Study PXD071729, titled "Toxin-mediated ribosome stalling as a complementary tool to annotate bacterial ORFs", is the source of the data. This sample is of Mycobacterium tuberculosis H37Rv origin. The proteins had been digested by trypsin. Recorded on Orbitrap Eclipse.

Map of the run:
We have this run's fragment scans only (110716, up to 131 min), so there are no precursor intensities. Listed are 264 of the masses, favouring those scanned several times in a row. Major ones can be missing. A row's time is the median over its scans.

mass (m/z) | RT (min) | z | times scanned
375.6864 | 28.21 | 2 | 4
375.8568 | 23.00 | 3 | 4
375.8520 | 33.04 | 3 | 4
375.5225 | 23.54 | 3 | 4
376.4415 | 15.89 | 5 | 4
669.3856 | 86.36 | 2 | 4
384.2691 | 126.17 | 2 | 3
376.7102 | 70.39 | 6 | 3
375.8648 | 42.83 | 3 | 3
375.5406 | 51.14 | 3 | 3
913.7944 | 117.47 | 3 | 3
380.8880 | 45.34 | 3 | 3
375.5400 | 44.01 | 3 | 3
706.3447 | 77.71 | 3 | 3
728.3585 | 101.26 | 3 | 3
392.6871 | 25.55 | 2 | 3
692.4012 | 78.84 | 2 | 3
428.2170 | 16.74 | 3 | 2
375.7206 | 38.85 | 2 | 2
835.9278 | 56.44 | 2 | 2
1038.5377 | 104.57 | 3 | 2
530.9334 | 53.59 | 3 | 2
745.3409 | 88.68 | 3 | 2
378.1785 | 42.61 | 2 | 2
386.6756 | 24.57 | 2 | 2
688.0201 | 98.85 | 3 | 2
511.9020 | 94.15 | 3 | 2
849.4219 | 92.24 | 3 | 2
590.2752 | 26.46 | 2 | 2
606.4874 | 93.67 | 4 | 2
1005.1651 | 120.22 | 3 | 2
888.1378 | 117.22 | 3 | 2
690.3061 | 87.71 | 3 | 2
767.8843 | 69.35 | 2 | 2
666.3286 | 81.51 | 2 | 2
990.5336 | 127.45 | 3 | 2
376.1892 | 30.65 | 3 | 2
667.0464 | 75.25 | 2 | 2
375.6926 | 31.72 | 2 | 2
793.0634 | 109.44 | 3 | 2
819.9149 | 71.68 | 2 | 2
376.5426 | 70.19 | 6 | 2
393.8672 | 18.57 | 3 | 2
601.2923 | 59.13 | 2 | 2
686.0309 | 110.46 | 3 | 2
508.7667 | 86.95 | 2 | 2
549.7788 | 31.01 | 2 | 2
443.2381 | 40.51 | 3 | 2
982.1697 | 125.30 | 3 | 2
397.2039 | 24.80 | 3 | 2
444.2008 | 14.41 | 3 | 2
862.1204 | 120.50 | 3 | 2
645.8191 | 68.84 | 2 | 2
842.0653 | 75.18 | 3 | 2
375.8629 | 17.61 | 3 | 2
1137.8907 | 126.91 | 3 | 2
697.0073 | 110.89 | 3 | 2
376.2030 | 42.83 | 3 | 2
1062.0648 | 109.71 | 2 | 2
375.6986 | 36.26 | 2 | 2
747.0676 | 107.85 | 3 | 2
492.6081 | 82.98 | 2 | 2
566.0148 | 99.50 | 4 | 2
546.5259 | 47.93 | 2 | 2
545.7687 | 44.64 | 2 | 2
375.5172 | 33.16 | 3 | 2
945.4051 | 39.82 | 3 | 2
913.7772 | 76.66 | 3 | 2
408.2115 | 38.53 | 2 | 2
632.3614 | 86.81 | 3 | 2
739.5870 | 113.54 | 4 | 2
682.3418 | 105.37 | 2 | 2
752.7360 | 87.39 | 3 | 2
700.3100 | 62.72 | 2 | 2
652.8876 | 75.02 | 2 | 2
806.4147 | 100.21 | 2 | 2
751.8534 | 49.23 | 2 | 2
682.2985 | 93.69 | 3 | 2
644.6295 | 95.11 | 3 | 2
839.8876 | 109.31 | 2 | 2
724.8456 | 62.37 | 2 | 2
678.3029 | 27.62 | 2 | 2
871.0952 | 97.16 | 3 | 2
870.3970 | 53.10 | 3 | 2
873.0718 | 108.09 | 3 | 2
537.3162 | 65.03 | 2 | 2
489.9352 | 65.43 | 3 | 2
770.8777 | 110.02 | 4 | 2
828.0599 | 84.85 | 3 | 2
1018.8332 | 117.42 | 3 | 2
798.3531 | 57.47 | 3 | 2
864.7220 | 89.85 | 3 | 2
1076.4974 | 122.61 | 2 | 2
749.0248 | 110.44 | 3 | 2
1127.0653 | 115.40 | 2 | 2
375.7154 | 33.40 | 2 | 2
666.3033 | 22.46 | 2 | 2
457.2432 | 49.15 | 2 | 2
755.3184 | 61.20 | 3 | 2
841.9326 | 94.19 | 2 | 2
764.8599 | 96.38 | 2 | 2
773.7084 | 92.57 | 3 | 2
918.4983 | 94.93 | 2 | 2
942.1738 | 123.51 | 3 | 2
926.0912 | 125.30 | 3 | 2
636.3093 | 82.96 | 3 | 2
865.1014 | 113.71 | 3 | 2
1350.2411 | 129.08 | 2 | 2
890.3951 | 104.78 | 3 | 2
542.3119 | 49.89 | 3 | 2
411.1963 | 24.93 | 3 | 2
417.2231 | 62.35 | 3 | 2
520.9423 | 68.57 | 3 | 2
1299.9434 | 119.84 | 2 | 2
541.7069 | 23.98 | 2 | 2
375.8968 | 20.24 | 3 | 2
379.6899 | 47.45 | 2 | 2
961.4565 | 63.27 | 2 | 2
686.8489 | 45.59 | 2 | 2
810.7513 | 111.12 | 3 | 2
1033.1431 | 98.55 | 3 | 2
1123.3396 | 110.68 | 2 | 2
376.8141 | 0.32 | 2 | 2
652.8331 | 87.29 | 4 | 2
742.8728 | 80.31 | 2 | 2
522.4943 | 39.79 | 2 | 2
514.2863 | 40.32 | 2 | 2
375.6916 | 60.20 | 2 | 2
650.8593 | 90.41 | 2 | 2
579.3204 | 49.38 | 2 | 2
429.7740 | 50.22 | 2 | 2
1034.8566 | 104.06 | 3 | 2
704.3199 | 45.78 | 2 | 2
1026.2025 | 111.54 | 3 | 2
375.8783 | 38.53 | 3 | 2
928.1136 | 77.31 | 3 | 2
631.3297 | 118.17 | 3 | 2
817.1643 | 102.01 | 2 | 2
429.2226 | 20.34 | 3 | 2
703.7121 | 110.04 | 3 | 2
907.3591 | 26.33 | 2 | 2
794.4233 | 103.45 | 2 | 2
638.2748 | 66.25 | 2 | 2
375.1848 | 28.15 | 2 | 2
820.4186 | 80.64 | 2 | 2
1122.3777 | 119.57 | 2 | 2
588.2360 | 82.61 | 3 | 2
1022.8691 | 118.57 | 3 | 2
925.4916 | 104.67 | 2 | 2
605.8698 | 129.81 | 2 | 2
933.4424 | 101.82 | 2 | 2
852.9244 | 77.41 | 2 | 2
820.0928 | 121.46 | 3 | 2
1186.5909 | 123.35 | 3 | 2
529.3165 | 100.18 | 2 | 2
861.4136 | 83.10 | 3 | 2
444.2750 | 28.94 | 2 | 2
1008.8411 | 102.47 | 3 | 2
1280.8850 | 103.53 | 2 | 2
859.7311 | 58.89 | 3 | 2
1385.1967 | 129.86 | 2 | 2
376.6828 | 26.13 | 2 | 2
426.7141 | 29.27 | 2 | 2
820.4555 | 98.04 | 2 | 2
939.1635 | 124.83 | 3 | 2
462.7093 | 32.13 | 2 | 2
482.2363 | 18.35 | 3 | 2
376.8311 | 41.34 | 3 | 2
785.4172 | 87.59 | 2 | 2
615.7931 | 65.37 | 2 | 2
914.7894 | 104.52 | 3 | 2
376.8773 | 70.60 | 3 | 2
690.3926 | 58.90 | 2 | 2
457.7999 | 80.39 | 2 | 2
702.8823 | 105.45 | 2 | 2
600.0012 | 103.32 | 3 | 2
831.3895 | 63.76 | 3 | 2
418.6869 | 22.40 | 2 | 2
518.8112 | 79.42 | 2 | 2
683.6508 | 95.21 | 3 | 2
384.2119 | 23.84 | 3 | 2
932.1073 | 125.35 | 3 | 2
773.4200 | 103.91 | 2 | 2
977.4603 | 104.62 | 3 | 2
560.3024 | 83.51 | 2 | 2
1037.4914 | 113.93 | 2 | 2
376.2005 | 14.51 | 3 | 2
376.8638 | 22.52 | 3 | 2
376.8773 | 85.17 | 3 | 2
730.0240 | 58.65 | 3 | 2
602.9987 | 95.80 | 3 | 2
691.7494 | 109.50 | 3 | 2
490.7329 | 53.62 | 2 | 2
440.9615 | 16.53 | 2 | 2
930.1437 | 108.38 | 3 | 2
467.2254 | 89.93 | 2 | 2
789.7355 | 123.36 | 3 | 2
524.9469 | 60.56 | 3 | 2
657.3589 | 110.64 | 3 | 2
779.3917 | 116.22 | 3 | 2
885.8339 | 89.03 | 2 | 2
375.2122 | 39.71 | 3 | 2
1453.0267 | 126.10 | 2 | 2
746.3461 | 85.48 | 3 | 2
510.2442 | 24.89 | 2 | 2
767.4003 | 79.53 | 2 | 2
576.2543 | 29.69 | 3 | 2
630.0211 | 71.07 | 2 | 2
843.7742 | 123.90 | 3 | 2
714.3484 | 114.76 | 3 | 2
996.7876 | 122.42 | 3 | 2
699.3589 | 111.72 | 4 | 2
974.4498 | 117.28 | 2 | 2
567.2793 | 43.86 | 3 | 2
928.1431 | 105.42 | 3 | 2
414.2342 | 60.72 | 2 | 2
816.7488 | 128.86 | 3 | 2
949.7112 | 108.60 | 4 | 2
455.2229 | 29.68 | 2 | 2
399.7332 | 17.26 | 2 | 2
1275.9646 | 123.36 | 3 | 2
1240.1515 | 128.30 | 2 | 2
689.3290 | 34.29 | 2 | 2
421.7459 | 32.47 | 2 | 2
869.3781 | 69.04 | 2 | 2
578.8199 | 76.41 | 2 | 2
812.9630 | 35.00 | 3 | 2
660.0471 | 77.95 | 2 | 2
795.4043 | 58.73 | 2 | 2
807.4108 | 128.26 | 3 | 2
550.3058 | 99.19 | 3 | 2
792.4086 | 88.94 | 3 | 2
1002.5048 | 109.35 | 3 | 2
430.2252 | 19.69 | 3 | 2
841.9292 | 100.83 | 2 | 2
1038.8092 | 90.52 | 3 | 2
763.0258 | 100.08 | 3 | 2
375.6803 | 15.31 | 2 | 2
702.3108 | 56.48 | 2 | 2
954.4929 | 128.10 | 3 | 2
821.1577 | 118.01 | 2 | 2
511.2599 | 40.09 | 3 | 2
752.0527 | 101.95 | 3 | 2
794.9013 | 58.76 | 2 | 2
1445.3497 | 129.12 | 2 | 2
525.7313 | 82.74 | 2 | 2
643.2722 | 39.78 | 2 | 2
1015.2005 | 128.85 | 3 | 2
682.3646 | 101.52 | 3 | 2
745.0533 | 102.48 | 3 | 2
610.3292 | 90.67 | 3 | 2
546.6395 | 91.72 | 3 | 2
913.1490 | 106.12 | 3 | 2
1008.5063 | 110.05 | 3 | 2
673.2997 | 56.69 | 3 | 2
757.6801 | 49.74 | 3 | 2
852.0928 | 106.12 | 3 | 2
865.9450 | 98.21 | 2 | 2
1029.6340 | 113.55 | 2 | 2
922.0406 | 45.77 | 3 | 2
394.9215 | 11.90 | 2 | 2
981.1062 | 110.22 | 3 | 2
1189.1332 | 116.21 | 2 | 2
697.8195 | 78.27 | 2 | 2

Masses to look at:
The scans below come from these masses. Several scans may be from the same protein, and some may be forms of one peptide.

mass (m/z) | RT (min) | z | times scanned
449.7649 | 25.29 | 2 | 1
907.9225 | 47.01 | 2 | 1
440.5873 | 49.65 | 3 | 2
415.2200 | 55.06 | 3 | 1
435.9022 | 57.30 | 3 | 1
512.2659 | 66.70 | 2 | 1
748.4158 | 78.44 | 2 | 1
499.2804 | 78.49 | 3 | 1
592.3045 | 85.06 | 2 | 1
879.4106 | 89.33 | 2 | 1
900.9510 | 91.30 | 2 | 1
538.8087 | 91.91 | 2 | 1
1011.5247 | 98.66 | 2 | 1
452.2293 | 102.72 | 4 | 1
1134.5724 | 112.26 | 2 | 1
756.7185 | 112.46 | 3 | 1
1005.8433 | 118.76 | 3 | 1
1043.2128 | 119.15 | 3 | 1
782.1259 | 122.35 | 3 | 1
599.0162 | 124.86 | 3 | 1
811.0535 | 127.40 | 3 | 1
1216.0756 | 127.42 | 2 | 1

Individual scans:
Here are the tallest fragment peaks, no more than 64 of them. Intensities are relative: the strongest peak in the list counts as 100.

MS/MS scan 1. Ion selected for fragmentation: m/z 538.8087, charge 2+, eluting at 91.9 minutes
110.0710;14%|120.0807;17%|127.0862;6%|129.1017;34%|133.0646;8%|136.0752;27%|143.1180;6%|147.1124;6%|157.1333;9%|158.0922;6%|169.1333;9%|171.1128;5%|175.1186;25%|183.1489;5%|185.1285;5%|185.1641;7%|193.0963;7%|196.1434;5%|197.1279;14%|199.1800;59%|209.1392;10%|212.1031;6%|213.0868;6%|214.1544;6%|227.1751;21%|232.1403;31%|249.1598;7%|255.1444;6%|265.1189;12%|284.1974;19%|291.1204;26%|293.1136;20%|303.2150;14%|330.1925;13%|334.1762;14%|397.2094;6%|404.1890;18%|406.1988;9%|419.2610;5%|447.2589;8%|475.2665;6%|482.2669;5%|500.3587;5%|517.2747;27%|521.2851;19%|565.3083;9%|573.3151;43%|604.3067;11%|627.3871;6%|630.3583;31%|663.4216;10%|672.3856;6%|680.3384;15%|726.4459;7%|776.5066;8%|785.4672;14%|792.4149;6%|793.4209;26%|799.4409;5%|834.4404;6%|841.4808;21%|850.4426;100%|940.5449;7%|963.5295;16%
Potential peptides: {"LLGYLIGDGR": "high"}
Peaks accounted for:
* 136.08 = imm Y
* 143.12 = int(LG-CO)
* 158.09 = y1-NH3
* 171.11 = int(LG)
* 175.12 = y1
* 199.18 = a2
* 227.18 = b2
* 232.14 = y2
* 284.20 = b3
* 334.18 = int(LGY)
* 397.21 = y7(2+)
* 404.19 = y4
* 447.26 = b4
* 482.27 = y9(2+)
* 517.27 = y5
* 630.36 = y6
* 793.42 = y7
* 850.44 = y8
* 963.53 = y9
Probably mixed in: YELVPGFPR (2+, m/z 539.29): b2 293.11, b3 406.20, y5 573.32, y6 672.39, y7 785.47

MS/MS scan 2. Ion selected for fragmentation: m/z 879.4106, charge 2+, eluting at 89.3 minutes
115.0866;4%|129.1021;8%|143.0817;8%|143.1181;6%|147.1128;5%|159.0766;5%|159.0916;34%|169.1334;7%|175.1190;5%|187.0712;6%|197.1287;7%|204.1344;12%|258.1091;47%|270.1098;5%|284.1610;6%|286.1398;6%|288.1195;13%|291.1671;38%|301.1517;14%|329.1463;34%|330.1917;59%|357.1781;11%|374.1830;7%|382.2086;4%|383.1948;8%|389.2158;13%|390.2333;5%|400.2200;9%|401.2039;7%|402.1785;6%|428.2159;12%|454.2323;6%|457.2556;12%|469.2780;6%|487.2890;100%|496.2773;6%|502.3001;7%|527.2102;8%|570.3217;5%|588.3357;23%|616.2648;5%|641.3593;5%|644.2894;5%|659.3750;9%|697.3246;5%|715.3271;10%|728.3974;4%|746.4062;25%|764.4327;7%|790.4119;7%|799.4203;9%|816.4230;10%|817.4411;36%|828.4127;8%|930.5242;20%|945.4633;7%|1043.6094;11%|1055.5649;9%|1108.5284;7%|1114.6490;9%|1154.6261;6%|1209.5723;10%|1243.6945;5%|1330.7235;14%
Potential peptides: {"SGAWFTYEGEQLGQGK": "fairly high"}
Peaks accounted for:
* 129.10 = y1-H2O
* 147.11 = y1
* 159.09 = imm W
* 204.13 = y2
* 374.18 = a4
* 389.22 = y4
* 402.18 = b4
* 502.30 = y5
* 816.42 = y8
* 945.46 = y9
* 1108.53 = y10
* 1209.57 = y11

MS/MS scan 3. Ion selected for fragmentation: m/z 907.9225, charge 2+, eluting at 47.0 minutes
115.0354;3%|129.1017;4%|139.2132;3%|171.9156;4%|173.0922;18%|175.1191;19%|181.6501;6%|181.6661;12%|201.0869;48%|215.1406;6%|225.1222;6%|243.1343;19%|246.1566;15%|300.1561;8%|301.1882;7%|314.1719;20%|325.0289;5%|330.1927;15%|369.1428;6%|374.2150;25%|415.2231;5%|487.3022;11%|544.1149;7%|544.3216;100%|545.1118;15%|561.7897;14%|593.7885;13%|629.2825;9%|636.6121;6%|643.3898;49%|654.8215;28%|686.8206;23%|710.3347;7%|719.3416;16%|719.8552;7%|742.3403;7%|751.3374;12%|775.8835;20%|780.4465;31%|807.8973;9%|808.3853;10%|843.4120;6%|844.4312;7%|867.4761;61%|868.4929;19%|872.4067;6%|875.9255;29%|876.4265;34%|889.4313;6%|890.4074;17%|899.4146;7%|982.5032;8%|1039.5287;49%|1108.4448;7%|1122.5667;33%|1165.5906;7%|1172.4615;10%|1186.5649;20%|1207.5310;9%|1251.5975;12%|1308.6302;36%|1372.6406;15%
Potential peptides: {"AELEGEM[Oxidation]GDSHVGLQAR": "high"}
Peaks accounted for:
* 173.09 = a2
* 175.12 = y1
* 201.09 = b2
* 215.14 = int(EL-CO)
* 225.12 = int(EL-H2O)
* 243.13 = int(EL)
* 246.16 = y2
* 300.16 = int(LEG)
* 314.17 = b3
* 374.22 = y3
* 487.30 = y4
* 544.32 = y5
* 561.79 = y11-CH4SO(2+)
* 593.79 = y11(2+)
* 629.28 = b6
* 643.39 = y6
* 654.82 = y13-CH4SO(2+)
* 686.82 = y13(2+)
* 719.34 = y14-CH4SO(2+)
* 742.34 = y14-H2O(2+)
* 751.34 = y14(2+)
* 780.45 = y7
* 867.48 = y8
* 872.41 = y16(2+)
* 875.93 = precursor-CH4SO(2+)
* 876.43 = precursor-CH4SO(2+) isotope
* 899.41 = precursor-NH3(2+)
* 982.50 = y9
* 1039.53 = y10
* 1122.57 = y11-CH4SO
* 1172.46 = b11
* 1186.56 = y11
* 1207.53 = b12-CH4SO
* 1308.63 = y13-CH4SO
* 1372.64 = y13

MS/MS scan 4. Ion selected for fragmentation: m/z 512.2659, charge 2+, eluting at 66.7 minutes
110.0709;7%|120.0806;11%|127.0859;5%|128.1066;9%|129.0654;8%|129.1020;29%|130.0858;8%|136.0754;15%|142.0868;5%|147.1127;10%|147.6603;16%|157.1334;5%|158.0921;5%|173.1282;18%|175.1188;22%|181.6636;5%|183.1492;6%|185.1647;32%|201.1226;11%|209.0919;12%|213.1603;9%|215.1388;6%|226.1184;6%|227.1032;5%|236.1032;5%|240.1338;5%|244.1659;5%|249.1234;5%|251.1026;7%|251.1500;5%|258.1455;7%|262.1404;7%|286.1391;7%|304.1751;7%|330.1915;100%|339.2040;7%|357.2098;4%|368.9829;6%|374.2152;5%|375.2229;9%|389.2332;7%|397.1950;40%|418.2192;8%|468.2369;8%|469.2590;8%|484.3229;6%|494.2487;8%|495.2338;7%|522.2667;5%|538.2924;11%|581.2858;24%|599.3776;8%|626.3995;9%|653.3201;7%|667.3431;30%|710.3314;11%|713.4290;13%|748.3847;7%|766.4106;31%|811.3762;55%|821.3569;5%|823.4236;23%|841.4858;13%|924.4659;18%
Potential peptides: {"VLTEYGWR": "high"}
Peaks accounted for:
* 136.08 = imm Y
* 158.09 = y1-NH3
* 175.12 = y1
* 185.16 = a2
* 213.16 = b2
* 418.22 = y3
* 581.29 = y4
* 710.33 = y5
* 811.38 = y6
* 924.47 = y7
Probably mixed in: VTGLDYLDK (2+, m/z 512.27): y1 147.11, b2 201.12, b3 258.15, y2 262.14, y3 375.22, y4 538.29, y5 653.32, y7 823.42

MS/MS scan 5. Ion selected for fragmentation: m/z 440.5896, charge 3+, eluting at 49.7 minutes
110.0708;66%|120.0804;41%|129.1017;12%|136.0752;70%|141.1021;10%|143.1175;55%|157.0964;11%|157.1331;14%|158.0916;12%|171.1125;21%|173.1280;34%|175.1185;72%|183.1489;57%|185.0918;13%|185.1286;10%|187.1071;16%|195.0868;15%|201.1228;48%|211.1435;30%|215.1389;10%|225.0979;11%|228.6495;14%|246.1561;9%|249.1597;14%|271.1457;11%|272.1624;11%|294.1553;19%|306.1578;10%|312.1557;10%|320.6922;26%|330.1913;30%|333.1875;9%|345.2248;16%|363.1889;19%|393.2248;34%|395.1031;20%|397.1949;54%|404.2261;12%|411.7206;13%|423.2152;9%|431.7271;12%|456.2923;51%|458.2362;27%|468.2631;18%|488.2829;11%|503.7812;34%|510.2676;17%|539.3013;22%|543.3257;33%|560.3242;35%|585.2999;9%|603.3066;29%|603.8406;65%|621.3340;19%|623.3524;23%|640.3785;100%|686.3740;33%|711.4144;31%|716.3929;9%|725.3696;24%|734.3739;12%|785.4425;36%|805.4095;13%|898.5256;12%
Potential peptides: {"ISLAIAHRPGER": "high"}
Peaks accounted for:
* 110.07 = imm H
* 158.09 = y1-NH3
* 173.13 = a2
* 175.12 = y1
* 201.12 = b2
* 272.16 = int(SLA)
* 393.22 = int(AIAH)
* 411.72 = y7(2+)
* 458.24 = y4
* 468.26 = y8(2+)
* 503.78 = y9(2+)
* 560.32 = y10(2+)
* 603.84 = y11(2+)
* 734.37 = y6-NH3
* 805.41 = y7-NH3
Probably mixed in: VSHPIVFGHAVR (3+, m/z 440.25): b2 187.11, y3 345.22, y5 539.30, y6 686.37, y7 785.44, y8 898.53

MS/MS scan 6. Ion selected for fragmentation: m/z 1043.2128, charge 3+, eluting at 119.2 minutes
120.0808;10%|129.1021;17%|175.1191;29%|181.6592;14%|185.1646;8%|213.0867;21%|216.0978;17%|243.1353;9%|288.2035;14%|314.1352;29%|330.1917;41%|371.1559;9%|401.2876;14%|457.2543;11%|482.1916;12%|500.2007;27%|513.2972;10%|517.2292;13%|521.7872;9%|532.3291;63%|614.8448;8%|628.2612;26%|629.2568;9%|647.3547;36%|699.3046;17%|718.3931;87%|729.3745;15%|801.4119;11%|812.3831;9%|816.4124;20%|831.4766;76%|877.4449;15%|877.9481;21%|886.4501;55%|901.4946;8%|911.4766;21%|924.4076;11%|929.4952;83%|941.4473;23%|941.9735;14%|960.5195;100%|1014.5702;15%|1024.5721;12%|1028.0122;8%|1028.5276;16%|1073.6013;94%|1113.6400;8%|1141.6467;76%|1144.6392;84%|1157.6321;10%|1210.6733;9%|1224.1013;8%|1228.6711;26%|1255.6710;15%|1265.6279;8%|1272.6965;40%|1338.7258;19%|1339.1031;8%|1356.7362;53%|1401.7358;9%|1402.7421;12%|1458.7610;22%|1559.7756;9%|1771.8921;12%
Potential peptides: {"KLGVDTDSLLVSQPDTGEQALEIADMLIR": "high"}
Peaks accounted for:
* 175.12 = y1
* 213.09 = int(PD)
* 216.10 = int(SQ)
* 243.14 = int(LE)
* 288.20 = y2
* 314.14 = int(PDT)
* 371.16 = int(PDTG)
* 401.29 = y3
* 500.20 = int(PDTGE)
* 521.79 = b10(2+)
* 532.33 = y4
* 614.84 = b12(2+)
* 628.26 = int(PDTGEQ)
* 647.35 = y5
* 718.39 = y6
* 729.37 = b7
* 816.41 = b8
* 831.48 = y7
* 877.44 = y16-H2O(2+)
* 877.95 = y16-H2O(2+) isotope
* 886.45 = y16(2+)
* 901.49 = a9
* 911.48 = b9-H2O
* 929.50 = b9
* 941.97 = y17-NH3(2+)
* 960.52 = y8
* 1024.57 = b10-H2O
* 1028.01 = b20(2+)
* 1073.60 = y9
* 1141.65 = b11
* 1144.64 = y10
* 1210.67 = b12-H2O
* 1228.67 = b12
* 1255.67 = y11-NH3
* 1272.70 = y11
* 1338.73 = b13-H2O
* 1356.74 = b13
* 1401.74 = y12
* 1402.74 = y12 isotope
* 1458.76 = y13
* 1771.89 = y16

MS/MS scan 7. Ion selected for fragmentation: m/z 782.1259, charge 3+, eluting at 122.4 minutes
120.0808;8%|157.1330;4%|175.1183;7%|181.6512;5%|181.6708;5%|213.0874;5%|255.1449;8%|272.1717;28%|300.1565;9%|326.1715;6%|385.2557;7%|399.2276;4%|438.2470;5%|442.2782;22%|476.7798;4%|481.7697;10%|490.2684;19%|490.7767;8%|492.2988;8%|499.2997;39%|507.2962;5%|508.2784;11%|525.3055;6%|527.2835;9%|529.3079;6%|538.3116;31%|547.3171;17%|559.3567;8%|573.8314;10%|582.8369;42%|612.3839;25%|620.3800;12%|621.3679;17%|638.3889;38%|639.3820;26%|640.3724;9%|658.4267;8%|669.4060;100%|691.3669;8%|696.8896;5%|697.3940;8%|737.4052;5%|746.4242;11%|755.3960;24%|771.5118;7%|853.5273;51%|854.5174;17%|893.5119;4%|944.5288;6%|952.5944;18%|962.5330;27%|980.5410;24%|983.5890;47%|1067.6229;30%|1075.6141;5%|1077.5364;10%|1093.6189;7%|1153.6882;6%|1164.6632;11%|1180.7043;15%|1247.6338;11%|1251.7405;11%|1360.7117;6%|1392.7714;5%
Potential peptides: {"QPISVIPTGSIALDVALGIGGLPR": "high"}
Peaks accounted for:
* 175.12 = y1
* 255.14 = y2-NH3
* 272.17 = y2
* 300.16 = int(ALD)
* 385.26 = y3
* 442.28 = y4
* 499.30 = y5
* 507.30 = b5-H2O
* 508.28 = b5-NH3
* 525.31 = b5
* 527.28 = int(PTGSIA)
* 612.38 = y6
* 620.38 = b6-H2O
* 621.37 = b6-NH3
* 638.39 = b6
* 669.41 = y7
* 746.42 = y16-NH3(2+)
* 853.53 = y9
* 893.51 = b9
* 952.59 = y10
* 962.53 = b10-H2O
* 980.54 = b10
* 1067.62 = y11
* 1075.61 = b11-H2O
* 1093.62 = b11
* 1164.66 = b12
* 1180.70 = y12
* 1251.74 = y13
* 1392.77 = b14

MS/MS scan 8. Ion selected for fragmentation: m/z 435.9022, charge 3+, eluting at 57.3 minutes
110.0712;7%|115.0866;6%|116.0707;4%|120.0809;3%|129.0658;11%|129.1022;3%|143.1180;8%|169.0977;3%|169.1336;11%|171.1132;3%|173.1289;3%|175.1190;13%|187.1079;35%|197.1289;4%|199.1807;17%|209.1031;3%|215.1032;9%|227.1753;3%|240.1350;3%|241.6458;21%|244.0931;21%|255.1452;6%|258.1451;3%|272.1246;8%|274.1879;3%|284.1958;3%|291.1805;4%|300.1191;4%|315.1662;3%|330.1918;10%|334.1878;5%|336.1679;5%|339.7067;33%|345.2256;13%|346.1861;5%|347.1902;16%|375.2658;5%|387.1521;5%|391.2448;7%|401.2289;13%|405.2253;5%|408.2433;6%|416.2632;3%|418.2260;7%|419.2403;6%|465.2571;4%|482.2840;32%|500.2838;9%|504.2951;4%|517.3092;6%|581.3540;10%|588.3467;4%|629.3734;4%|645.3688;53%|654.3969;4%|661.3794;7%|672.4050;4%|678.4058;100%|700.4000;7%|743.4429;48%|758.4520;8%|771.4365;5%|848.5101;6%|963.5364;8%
Potential peptides: {"GADVDGIPVHAVR": "high"}
Peaks accounted for:
* 110.07 = imm H
* 129.07 = b2
* 143.12 = int(GI-CO)
* 169.13 = int(PV-CO)
* 171.11 = int(GI)
* 175.12 = y1
* 187.11 = int(DV-CO)
* 197.13 = int(PV)
* 209.10 = int(HA)
* 215.10 = int(DV)
* 241.65 = y4(2+)
* 244.09 = b3
* 272.12 = int(VDG)
* 274.19 = y2
* 291.18 = y5(2+)
* 334.19 = int(PVH)
* 339.71 = y6(2+)
* 345.23 = y3
* 387.15 = int(DVDG)
* 405.23 = int(PVHA)
* 465.26 = y4-NH3
* 482.28 = y4
* 504.30 = int(PVHAV)
* 581.35 = y5
* 661.38 = y6-NH3
* 678.41 = y6
* 848.51 = y8
* 963.54 = y9

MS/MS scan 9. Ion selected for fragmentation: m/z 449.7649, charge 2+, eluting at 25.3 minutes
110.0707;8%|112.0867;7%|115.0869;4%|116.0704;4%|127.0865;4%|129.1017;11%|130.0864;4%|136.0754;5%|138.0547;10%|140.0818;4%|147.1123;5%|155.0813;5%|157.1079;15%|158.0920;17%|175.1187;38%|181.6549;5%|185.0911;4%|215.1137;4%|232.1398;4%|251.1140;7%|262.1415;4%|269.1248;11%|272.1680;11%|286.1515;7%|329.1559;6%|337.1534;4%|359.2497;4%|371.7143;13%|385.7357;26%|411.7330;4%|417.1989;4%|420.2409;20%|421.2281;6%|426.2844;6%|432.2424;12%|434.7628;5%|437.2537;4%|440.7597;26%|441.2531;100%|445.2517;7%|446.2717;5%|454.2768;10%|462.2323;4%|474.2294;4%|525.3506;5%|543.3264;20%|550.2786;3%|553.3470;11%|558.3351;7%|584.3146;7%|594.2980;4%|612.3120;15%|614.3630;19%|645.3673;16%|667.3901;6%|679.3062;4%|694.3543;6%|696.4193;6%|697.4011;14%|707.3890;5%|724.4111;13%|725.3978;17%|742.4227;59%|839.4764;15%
Potential peptides: {"RPSIVNGR": "high"}
Peaks accounted for:
* 112.09 = imm R-NH3
* 157.11 = y1-H2O
* 158.09 = y1-NH3
* 175.12 = y1
* 185.09 = int(PS)
* 215.11 = y2-NH3
* 232.14 = y2
* 329.16 = y3-NH3
* 371.71 = y7(2+)
* 426.28 = a4
* 437.25 = b4-NH3
* 440.76 = precursor-H2O(2+)
* 441.25 = precursor-NH3(2+)
* 445.25 = y4
* 454.28 = b4
* 525.35 = a5
* 553.35 = b5
* 558.34 = y5
* 645.37 = y6
* 667.39 = b6
* 696.42 = a7
* 707.39 = b7-NH3
* 724.41 = b7
* 725.40 = y7-NH3
* 742.42 = y7
Probably mixed in: ERAPSALR (2+, m/z 450.26): b2 286.15, y4 446.27, y5 543.33, b6 612.31, y6 614.36

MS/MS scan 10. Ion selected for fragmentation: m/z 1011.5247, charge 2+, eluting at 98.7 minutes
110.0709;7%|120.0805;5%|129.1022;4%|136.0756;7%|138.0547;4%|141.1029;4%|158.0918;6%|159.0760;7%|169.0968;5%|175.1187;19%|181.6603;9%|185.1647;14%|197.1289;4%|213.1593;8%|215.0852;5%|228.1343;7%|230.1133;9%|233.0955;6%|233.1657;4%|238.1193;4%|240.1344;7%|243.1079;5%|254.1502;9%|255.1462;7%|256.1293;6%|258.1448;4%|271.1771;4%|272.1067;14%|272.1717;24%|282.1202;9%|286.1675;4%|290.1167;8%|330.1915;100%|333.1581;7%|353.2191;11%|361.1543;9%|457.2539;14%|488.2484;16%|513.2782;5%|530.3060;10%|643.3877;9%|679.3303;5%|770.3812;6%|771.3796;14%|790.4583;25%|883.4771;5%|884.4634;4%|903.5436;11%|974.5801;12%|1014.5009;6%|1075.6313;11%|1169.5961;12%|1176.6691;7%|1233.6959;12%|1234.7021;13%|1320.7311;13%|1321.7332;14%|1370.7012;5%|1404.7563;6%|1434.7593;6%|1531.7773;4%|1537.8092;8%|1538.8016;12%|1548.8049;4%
Potential peptides: {"MTGALNNSGTTAIFINQLR": "high"}
Peaks accounted for:
* 120.08 = imm F
* 158.09 = y1-NH3
* 175.12 = y1
* 215.09 = b2-H2O
* 230.11 = int(TGA)
* 233.10 = b2
* 271.18 = y2-NH3
* 272.11 = b3-H2O
* 290.12 = b3
* 333.16 = a4
* 361.15 = b4
* 513.28 = y4-NH3
* 530.31 = y4
* 643.39 = y5
* 790.46 = y6
* 903.54 = y7
* 974.58 = y8
* 1075.63 = y9
* 1176.67 = y10
* 1233.70 = y11
* 1234.70 = y11 isotope
* 1320.73 = y12
* 1321.73 = y12 isotope
* 1434.76 = y13
* 1531.78 = y14-NH3
* 1548.80 = y14

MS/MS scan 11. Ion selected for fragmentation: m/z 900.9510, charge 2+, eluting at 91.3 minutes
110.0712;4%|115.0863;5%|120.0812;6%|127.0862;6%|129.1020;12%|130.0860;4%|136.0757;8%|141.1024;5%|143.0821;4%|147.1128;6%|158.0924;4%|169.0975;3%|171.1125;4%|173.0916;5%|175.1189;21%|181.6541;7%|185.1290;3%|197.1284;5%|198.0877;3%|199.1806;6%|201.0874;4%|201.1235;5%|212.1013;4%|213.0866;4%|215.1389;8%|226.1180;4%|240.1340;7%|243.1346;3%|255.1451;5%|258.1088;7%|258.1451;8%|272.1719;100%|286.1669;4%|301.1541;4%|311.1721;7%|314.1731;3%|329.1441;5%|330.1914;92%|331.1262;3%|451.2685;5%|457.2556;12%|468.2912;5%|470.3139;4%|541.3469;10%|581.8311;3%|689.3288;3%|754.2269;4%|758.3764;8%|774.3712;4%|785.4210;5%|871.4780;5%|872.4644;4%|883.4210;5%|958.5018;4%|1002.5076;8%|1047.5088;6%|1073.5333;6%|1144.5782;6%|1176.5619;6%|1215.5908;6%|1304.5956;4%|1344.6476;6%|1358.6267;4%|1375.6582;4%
Potential peptides: {"GVTAQEAAAMIGVASGDPR": "high"}
Peaks accounted for:
* 129.10 = a2
* 158.09 = y1-NH3
* 175.12 = y1
* 240.13 = b3-H2O
* 255.15 = y2-NH3
* 258.15 = b3
* 272.17 = y2
* 311.17 = b4-H2O
* 329.14 = int(AQE)
* 331.13 = int(ASGD)
* 758.38 = y8
* 871.48 = y9
* 1002.51 = y10
* 1073.53 = y11
* 1144.58 = y12
* 1215.59 = y13
* 1344.65 = y14

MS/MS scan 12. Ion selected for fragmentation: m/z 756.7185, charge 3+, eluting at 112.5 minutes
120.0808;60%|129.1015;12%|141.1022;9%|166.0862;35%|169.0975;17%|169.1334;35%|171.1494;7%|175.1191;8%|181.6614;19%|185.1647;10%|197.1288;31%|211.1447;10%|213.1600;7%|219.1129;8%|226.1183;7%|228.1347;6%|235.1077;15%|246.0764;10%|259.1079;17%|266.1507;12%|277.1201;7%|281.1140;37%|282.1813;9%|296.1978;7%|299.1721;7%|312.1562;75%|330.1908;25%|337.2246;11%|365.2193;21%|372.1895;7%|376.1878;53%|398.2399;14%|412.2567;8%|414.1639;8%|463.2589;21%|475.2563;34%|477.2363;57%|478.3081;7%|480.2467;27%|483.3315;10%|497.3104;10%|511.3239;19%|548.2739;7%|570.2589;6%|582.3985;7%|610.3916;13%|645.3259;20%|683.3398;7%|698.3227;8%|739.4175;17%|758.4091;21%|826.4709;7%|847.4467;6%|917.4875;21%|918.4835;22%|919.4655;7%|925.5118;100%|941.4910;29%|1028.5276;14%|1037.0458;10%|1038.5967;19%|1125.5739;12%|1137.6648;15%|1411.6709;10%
Potential peptides: {"LGIGAVVTDDPSNDGVLPAPVDF": "high"}
Peaks accounted for:
* 120.08 = imm F
* 166.09 = y1
* 228.13 = int(GIG)
* 266.15 = int(PAP)
* 281.11 = y2
* 282.18 = int(LPA)
* 299.17 = int(GIGA)
* 312.16 = int(PVD)
* 365.22 = int(PAPV)
* 412.26 = b5
* 414.16 = int(DPSN)
* 477.24 = y4
* 480.25 = int(PAPVD)
* 483.33 = a6
* 511.32 = b6
* 548.27 = y5
* 582.40 = a7
* 610.39 = b7
* 645.33 = y6
* 758.41 = y7
* 826.47 = b9
* 941.49 = b10
* 1125.57 = b12
* 1411.67 = b15

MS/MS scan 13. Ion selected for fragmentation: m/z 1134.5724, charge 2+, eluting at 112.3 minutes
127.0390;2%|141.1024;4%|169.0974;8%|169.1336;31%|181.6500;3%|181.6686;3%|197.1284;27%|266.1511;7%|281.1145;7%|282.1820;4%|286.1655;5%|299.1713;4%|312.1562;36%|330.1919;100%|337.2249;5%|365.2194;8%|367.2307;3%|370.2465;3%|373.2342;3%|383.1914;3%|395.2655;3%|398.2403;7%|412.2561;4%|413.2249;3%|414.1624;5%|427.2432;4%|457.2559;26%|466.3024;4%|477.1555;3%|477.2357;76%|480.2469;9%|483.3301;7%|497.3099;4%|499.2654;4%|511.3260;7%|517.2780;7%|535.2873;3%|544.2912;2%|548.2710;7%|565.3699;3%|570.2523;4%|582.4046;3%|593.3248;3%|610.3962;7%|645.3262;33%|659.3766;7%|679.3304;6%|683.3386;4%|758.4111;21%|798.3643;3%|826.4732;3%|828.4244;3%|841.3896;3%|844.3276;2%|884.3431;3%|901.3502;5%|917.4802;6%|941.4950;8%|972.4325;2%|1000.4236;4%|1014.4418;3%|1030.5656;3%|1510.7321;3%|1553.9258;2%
Same neutral mass as scan 12, in a different charge state and at about the same time. Recurring here: that scan's b7, b9, b10, y2, y4, y5, y6 and y7.
Potential peptides: {"LGIGAVVTDDPSNDGVLPAPVDF": "fairly high"}
Peaks accounted for:
* 266.15 = int(PAP)
* 281.11 = y2
* 282.18 = int(LPA)
* 299.17 = int(GIGA)
* 312.16 = int(PVD)
* 365.22 = int(PAPV)
* 383.19 = int(APVD)
* 412.26 = b5
* 414.16 = int(DPSN)
* 477.24 = y4
* 480.25 = int(PAPVD)
* 483.33 = a6
* 511.33 = b6
* 548.27 = y5
* 570.25 = int(PSNDGV)
* 610.40 = b7
* 645.33 = y6
* 758.41 = y7
* 826.47 = b9
* 941.50 = b10
* 1510.73 = b16

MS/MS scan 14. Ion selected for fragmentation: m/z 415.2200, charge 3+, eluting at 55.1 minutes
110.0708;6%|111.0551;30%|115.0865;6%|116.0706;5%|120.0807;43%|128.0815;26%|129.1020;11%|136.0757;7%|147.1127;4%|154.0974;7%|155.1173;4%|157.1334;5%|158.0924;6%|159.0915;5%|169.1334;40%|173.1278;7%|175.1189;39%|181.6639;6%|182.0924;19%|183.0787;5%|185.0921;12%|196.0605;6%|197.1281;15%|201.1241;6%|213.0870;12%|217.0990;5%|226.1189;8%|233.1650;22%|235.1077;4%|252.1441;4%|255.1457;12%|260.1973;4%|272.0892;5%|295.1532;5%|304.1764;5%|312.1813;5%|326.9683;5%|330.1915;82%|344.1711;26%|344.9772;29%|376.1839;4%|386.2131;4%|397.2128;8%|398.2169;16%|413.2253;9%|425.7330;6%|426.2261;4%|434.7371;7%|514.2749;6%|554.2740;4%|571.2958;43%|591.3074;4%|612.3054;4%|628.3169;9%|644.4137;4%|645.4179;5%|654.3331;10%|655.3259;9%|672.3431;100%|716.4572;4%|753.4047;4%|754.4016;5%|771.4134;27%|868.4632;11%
Potential peptides: {"IFDPVTGTTHR": "high"}
Peaks accounted for:
* 110.07 = imm H
* 120.08 = imm F
* 158.09 = y1-NH3
* 169.13 = int(PV-CO)
* 173.13 = int(VT-CO)
* 175.12 = y1
* 185.09 = int(DP-CO)
* 197.13 = int(PV)
* 201.12 = int(VT)
* 213.09 = int(DP)
* 233.17 = a2
* 295.15 = y2-NH3
* 312.18 = y2
* 376.18 = b3
* 386.21 = y7(2+)
* 413.23 = y3
* 425.73 = y8-H2O(2+)
* 426.23 = y8-NH3(2+)
* 434.74 = y8(2+)
* 514.27 = y4
* 554.27 = y5-NH3
* 571.30 = y5
* 654.33 = y6-H2O
* 655.33 = y6-NH3
* 672.34 = y6
* 753.40 = y7-H2O
* 771.41 = y7
* 868.46 = y8

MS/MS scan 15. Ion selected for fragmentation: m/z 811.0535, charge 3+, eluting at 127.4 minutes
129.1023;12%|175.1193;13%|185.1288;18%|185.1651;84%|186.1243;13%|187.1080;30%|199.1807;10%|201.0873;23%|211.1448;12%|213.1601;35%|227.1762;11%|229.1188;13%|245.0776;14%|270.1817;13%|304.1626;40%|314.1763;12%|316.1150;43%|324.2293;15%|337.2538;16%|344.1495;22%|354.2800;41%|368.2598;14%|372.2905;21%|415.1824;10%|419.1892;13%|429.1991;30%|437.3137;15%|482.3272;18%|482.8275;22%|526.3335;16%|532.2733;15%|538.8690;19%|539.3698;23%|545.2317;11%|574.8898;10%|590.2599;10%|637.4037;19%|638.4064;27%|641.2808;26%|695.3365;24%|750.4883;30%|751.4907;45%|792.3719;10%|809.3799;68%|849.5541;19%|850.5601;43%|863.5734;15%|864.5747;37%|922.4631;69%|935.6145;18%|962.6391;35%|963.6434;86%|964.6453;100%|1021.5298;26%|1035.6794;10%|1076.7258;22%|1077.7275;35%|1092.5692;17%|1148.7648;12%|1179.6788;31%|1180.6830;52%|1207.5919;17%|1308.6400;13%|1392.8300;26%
Potential peptides: {"GSQATYLAAEMTDAVLNYLDER": "high"}
Peaks accounted for:
* 175.12 = y1
* 304.16 = y2
* 419.19 = y3
* 532.27 = y4
* 590.26 = b6-H2O
* 695.34 = y5
* 809.38 = y6
* 922.46 = y7
* 1021.53 = y8
* 1092.57 = y9
* 1207.59 = y10
* 1308.64 = y11

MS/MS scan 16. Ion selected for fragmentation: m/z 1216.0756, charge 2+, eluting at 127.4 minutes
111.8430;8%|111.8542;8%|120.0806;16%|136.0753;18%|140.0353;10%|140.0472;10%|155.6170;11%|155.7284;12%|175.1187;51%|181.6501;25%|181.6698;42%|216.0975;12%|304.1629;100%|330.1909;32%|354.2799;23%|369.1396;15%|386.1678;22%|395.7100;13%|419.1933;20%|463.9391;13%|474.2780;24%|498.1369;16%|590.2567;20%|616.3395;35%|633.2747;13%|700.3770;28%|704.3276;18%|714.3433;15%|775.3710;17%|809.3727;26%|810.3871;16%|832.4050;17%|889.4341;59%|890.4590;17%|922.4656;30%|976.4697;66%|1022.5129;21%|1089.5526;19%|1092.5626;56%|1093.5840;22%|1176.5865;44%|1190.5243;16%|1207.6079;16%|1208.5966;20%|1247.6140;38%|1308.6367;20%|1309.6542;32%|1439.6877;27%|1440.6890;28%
The same neutral mass as scan 15, in a different charge state and at about the same time. Recurring here: scan 15's y1, y2, y3, y6, y7, y9, y10 and y11.
Potential peptides: {"GSQATYLAAEMTDAVLNYLDER": "fairly high"}
Peaks accounted for:
* 136.08 = imm Y
* 175.12 = y1
* 304.16 = y2
* 419.19 = y3
* 590.26 = b6-H2O
* 704.33 = b7-NH3
* 775.37 = b8-NH3
* 809.37 = y6
* 922.47 = y7
* 1092.56 = y9
* 1207.61 = y10
* 1308.64 = y11
* 1439.69 = y12
* 1440.69 = y12 isotope

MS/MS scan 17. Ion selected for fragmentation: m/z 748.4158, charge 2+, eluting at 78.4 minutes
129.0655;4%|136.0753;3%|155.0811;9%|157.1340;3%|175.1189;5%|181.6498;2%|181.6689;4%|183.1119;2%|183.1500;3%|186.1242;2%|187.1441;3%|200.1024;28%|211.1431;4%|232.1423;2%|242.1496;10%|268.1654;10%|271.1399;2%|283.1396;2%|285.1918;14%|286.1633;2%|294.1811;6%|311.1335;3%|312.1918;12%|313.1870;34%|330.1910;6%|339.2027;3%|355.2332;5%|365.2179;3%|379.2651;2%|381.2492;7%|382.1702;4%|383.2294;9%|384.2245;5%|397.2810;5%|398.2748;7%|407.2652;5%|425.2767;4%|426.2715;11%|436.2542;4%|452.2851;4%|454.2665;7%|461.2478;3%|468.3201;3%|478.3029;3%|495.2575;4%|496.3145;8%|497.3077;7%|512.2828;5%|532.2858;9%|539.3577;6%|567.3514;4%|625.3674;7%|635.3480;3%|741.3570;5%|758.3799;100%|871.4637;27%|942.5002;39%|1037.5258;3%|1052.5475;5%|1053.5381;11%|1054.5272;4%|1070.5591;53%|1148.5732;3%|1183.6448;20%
Potential peptides: {"GAALIQAIPEATQGR": "high"}
Peaks accounted for:
* 129.07 = b2
* 175.12 = y1
* 183.15 = int(IP-CO)
* 200.10 = b3
* 211.14 = int(IP)
* 232.14 = y2
* 242.15 = int(IQ)
* 285.19 = a4
* 313.19 = b4
* 355.23 = int(LIQ)
* 398.27 = a5
* 426.27 = b5
* 461.25 = y4
* 532.29 = y5
* 625.37 = b7
* 741.36 = y7-NH3
* 758.38 = y7
* 871.46 = y8
* 942.50 = y9
* 1052.55 = y10-H2O
* 1053.54 = y10-NH3
* 1070.56 = y10
* 1183.64 = y11

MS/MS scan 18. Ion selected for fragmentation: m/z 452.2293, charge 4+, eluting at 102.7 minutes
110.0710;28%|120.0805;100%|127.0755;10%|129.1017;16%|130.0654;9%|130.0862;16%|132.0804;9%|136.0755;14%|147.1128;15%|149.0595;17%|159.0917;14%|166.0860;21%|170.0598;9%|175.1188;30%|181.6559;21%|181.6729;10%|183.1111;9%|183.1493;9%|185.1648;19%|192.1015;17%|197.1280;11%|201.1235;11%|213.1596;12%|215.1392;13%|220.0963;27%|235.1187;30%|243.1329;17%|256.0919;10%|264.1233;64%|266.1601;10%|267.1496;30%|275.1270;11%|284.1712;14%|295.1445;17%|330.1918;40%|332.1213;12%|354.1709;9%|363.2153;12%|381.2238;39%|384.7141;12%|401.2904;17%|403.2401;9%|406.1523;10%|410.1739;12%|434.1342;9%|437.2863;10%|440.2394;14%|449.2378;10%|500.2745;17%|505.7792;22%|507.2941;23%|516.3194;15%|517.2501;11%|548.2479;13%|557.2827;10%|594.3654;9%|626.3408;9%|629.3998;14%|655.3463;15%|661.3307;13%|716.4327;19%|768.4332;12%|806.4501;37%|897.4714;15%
Potential peptides: {"FFDSAEVIELHHPHK": "high"}
Peaks accounted for:
* 110.07 = imm H
* 120.08 = imm F
* 129.10 = y1-H2O
* 130.09 = y1-NH3
* 147.11 = y1
* 266.16 = y2-H2O
* 267.15 = a2
* 284.17 = y2
* 295.14 = b2
* 363.22 = y3-H2O
* 381.22 = y3
* 384.71 = y6(2+)
* 410.17 = b3
* 449.24 = y7(2+)
* 500.27 = y4-H2O
* 505.78 = y8(2+)
* 517.25 = int(ELHH)
* 655.35 = y5
* 768.43 = y6
* 897.47 = y7

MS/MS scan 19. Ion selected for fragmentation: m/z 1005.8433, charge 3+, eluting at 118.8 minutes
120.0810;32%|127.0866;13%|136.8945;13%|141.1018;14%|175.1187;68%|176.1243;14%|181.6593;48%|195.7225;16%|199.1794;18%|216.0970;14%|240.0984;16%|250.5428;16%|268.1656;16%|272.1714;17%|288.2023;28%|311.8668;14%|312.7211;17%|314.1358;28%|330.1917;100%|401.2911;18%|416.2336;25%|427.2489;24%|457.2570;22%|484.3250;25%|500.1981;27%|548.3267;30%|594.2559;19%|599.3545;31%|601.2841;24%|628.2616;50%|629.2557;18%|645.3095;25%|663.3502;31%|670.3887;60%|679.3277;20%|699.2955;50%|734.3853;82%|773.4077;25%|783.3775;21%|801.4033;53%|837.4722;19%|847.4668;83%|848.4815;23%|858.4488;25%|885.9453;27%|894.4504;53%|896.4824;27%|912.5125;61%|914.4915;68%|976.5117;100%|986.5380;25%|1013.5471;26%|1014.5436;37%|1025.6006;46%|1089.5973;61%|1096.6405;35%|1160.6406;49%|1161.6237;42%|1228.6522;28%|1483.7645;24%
Relative to scan 6, this peptide measures about 112.11 Da lighter. Recurring here: scan 6's y1, y2 and y3.
Potential peptides: {"LGVDTDSLLVSQPDTGEQALEIADM[Oxidation]LIR": "high"}
Peaks accounted for:
* 175.12 = y1
* 176.12 = y1 isotope
* 216.10 = int(SQ)
* 288.20 = y2
* 314.14 = int(PDT)
* 401.29 = y3
* 484.33 = y4-CH4SO
* 500.20 = int(PDTGE)
* 548.33 = y4
* 599.35 = y5-CH4SO
* 601.28 = b6
* 628.26 = int(PDTGEQ)
* 663.35 = y5
* 670.39 = y6-CH4SO
* 734.39 = y6
* 773.41 = a8
* 783.38 = b8-H2O
* 801.40 = b8
* 847.47 = y7
* 885.95 = y16-NH3(2+)
* 894.45 = y16(2+)
* 896.48 = b9-H2O
* 912.51 = y8-CH4SO
* 914.49 = b9
* 976.51 = y8
* 1013.55 = b10
* 1025.60 = y9-CH4SO
* 1089.60 = y9
* 1096.64 = y10-CH4SO
* 1160.64 = y10
* 1228.65 = b12

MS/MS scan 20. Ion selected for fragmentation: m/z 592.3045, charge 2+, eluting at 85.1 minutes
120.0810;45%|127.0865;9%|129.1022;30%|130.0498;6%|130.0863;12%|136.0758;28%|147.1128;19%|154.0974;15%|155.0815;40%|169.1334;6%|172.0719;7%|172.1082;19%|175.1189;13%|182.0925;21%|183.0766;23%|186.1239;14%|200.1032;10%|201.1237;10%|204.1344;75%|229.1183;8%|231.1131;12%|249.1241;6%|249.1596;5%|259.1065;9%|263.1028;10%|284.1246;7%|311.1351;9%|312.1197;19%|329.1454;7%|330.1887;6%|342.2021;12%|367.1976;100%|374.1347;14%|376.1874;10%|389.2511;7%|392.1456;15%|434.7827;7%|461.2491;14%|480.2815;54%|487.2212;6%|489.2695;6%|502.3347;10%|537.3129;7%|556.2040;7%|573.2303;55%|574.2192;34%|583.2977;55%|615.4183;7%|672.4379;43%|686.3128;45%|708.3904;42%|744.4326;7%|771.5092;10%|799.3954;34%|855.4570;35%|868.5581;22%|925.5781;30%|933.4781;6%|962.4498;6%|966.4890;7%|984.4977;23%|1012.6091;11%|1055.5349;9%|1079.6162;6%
Potential peptides: {"QAEFDILYGK": "high"}
Peaks accounted for:
* 120.08 = imm F
* 129.10 = y1-H2O
* 130.09 = y1-NH3
* 136.08 = imm Y
* 147.11 = y1
* 172.11 = a2
* 182.09 = b2-H2O
* 183.08 = b2-NH3
* 186.12 = y2-H2O
* 200.10 = b2
* 201.12 = int(DI-CO)
* 204.13 = y2
* 229.12 = int(DI)
* 263.10 = int(FD)
* 311.14 = b3-H2O
* 312.12 = b3-NH3
* 329.15 = b3
* 342.20 = int(DIL)
* 367.20 = y3
* 374.13 = int(EFD-H2O)
* 376.19 = int(FDI)
* 392.15 = int(EFD)
* 480.28 = y4
* 489.27 = int(FDIL)
* 573.23 = b5-H2O
* 574.22 = b5-NH3
* 583.30 = precursor-H2O(2+)
* 686.31 = b6-H2O
* 708.39 = y6
* 799.40 = b7-H2O
* 855.46 = y7
* 966.49 = y8-H2O
* 984.50 = y8
* 1055.53 = y9
Probably mixed in: NGSGPVGLILTR (2+, m/z 592.34): b2 172.07, y1 175.12, y3 389.25, y4 502.33, y5 615.42, y6 672.44, y7 771.51, y8 868.56, y9 925.58, y10 1012.61

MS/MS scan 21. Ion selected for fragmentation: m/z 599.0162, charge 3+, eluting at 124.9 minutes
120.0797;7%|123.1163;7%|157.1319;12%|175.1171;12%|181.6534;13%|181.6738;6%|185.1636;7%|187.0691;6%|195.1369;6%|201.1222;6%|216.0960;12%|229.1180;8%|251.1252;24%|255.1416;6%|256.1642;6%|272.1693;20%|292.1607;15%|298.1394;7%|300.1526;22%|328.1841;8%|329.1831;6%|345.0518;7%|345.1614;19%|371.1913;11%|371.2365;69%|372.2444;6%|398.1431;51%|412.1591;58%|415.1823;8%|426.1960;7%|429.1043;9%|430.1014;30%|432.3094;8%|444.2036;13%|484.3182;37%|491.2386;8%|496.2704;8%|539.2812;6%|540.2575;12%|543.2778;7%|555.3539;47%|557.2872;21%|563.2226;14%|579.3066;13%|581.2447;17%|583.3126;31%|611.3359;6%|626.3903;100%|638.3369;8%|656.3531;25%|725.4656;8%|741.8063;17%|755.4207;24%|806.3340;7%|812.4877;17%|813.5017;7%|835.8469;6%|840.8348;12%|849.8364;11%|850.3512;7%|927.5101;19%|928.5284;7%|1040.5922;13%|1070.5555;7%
Potential peptides: {"SGALDIVVIDSVAALVPR": "high"}
Peaks accounted for:
* 175.12 = y1
* 216.10 = b3
* 255.14 = y2-NH3
* 256.16 = int(AAL)
* 272.17 = y2
* 300.15 = int(ALD)
* 328.18 = int(DIV)
* 371.24 = y3
* 426.20 = b5-H2O
* 444.20 = b5
* 484.32 = y4
* 539.28 = b6-H2O
* 555.35 = y5
* 557.29 = b6
* 626.39 = y6
* 638.34 = b7-H2O
* 656.35 = b7
* 725.47 = y7
* 755.42 = b8
* 812.49 = y8
* 927.51 = y9
* 1040.59 = y10
* 1070.56 = b11

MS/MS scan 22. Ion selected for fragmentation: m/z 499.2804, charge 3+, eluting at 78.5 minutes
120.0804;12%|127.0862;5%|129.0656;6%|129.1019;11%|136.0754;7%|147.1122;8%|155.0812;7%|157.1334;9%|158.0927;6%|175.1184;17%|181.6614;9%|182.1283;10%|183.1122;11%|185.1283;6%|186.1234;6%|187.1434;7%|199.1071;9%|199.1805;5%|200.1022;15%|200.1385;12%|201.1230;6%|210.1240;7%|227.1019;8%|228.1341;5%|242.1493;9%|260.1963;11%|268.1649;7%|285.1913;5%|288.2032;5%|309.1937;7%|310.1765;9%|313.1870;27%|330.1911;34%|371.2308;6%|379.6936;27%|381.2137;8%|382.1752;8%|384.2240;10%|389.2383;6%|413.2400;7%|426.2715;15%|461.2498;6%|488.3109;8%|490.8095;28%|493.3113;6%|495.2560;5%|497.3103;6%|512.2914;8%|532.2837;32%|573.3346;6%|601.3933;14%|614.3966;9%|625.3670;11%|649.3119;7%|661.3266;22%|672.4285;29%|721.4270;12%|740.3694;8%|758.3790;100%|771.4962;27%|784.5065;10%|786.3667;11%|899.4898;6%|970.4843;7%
The same neutral mass as scan 17, at another charge and at about the same time. Shared peaks include scan 17's b3, b4, b5, b7, y1, y4, y5 and y7.
Potential peptides: {"GAALIQAIPEATQGR": "high"}
Peaks accounted for:
* 129.07 = b2
* 158.09 = y1-NH3
* 175.12 = y1
* 200.10 = b3
* 285.19 = a4
* 313.19 = b4
* 379.69 = y7(2+)
* 426.27 = b5
* 461.25 = y4
* 532.28 = y5
* 625.37 = b7
* 661.33 = y6
* 721.43 = b8-NH3
* 740.37 = y7-H2O
* 758.38 = y7
Probably mixed in: QVVALVEIK (2+, m/z 499.82): y1 147.11, b2 228.13, y2 260.20, y3 389.24, y4 488.31, y5 601.39, y6 672.43, y7 771.50

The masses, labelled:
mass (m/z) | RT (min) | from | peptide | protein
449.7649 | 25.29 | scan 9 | RPSIVNGR | recA
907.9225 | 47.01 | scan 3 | AELEGEM[Oxidation]GDSHVGLQAR | recA
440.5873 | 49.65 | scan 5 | ISLAIAHRPGER | recA
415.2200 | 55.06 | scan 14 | IFDPVTGTTHR | recA
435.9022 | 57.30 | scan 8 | GADVDGIPVHAVR | dapB
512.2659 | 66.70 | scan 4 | VLTEYGWR | recA
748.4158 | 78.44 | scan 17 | GAALIQAIPEATQGR | recA
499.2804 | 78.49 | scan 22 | GAALIQAIPEATQGR | recA
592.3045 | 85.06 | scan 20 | QAEFDILYGK | recA
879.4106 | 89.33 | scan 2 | SGAWFTYEGEQLGQGK | recA
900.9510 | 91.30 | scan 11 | GVTAQEAAAMIGVASGDPR | recA
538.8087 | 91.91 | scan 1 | LLGYLIGDGR | recA
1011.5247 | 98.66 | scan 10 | MTGALNNSGTTAIFINQLR | recA
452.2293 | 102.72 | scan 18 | FFDSAEVIELHHPHK | dapB
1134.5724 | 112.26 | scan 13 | LGIGAVVTDDPSNDGVLPAPVDF | recA
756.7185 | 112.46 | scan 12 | LGIGAVVTDDPSNDGVLPAPVDF | recA
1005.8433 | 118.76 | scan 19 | LGVDTDSLLVSQPDTGEQALEIADM[Oxidation]LIR | recA
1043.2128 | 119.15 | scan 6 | KLGVDTDSLLVSQPDTGEQALEIADMLIR | recA
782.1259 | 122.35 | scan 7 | QPISVIPTGSIALDVALGIGGLPR | recA
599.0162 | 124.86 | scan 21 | SGALDIVVIDSVAALVPR | recA
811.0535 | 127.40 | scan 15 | GSQATYLAAEMTDAVLNYLDER | recA
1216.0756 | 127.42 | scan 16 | GSQATYLAAEMTDAVLNYLDER | recA

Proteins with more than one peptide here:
- Scans 1, 2, 3, 4, 5, 6, 7, 9, 10, 11, 12, 13, 14, 15, 16, 17, 19, 20, 21 and 22: 17 peptides of Protein RecA (recA, P9WHJ3). These scans cover residues 36-59, 107-170, 179-197, 259-269, 326-333, 366-375, 415-426, 521-528, 561-575, 578-618, 698-707, 728-743 and 768-790 of its 790 residues.
- Scans 8 and 18: 2 peptides of 4-hydroxy-tetrahydrodipicolinate reductase (dapB, P9WP23). These scans cover residues 122-136 and 174-186 of its 245 residues.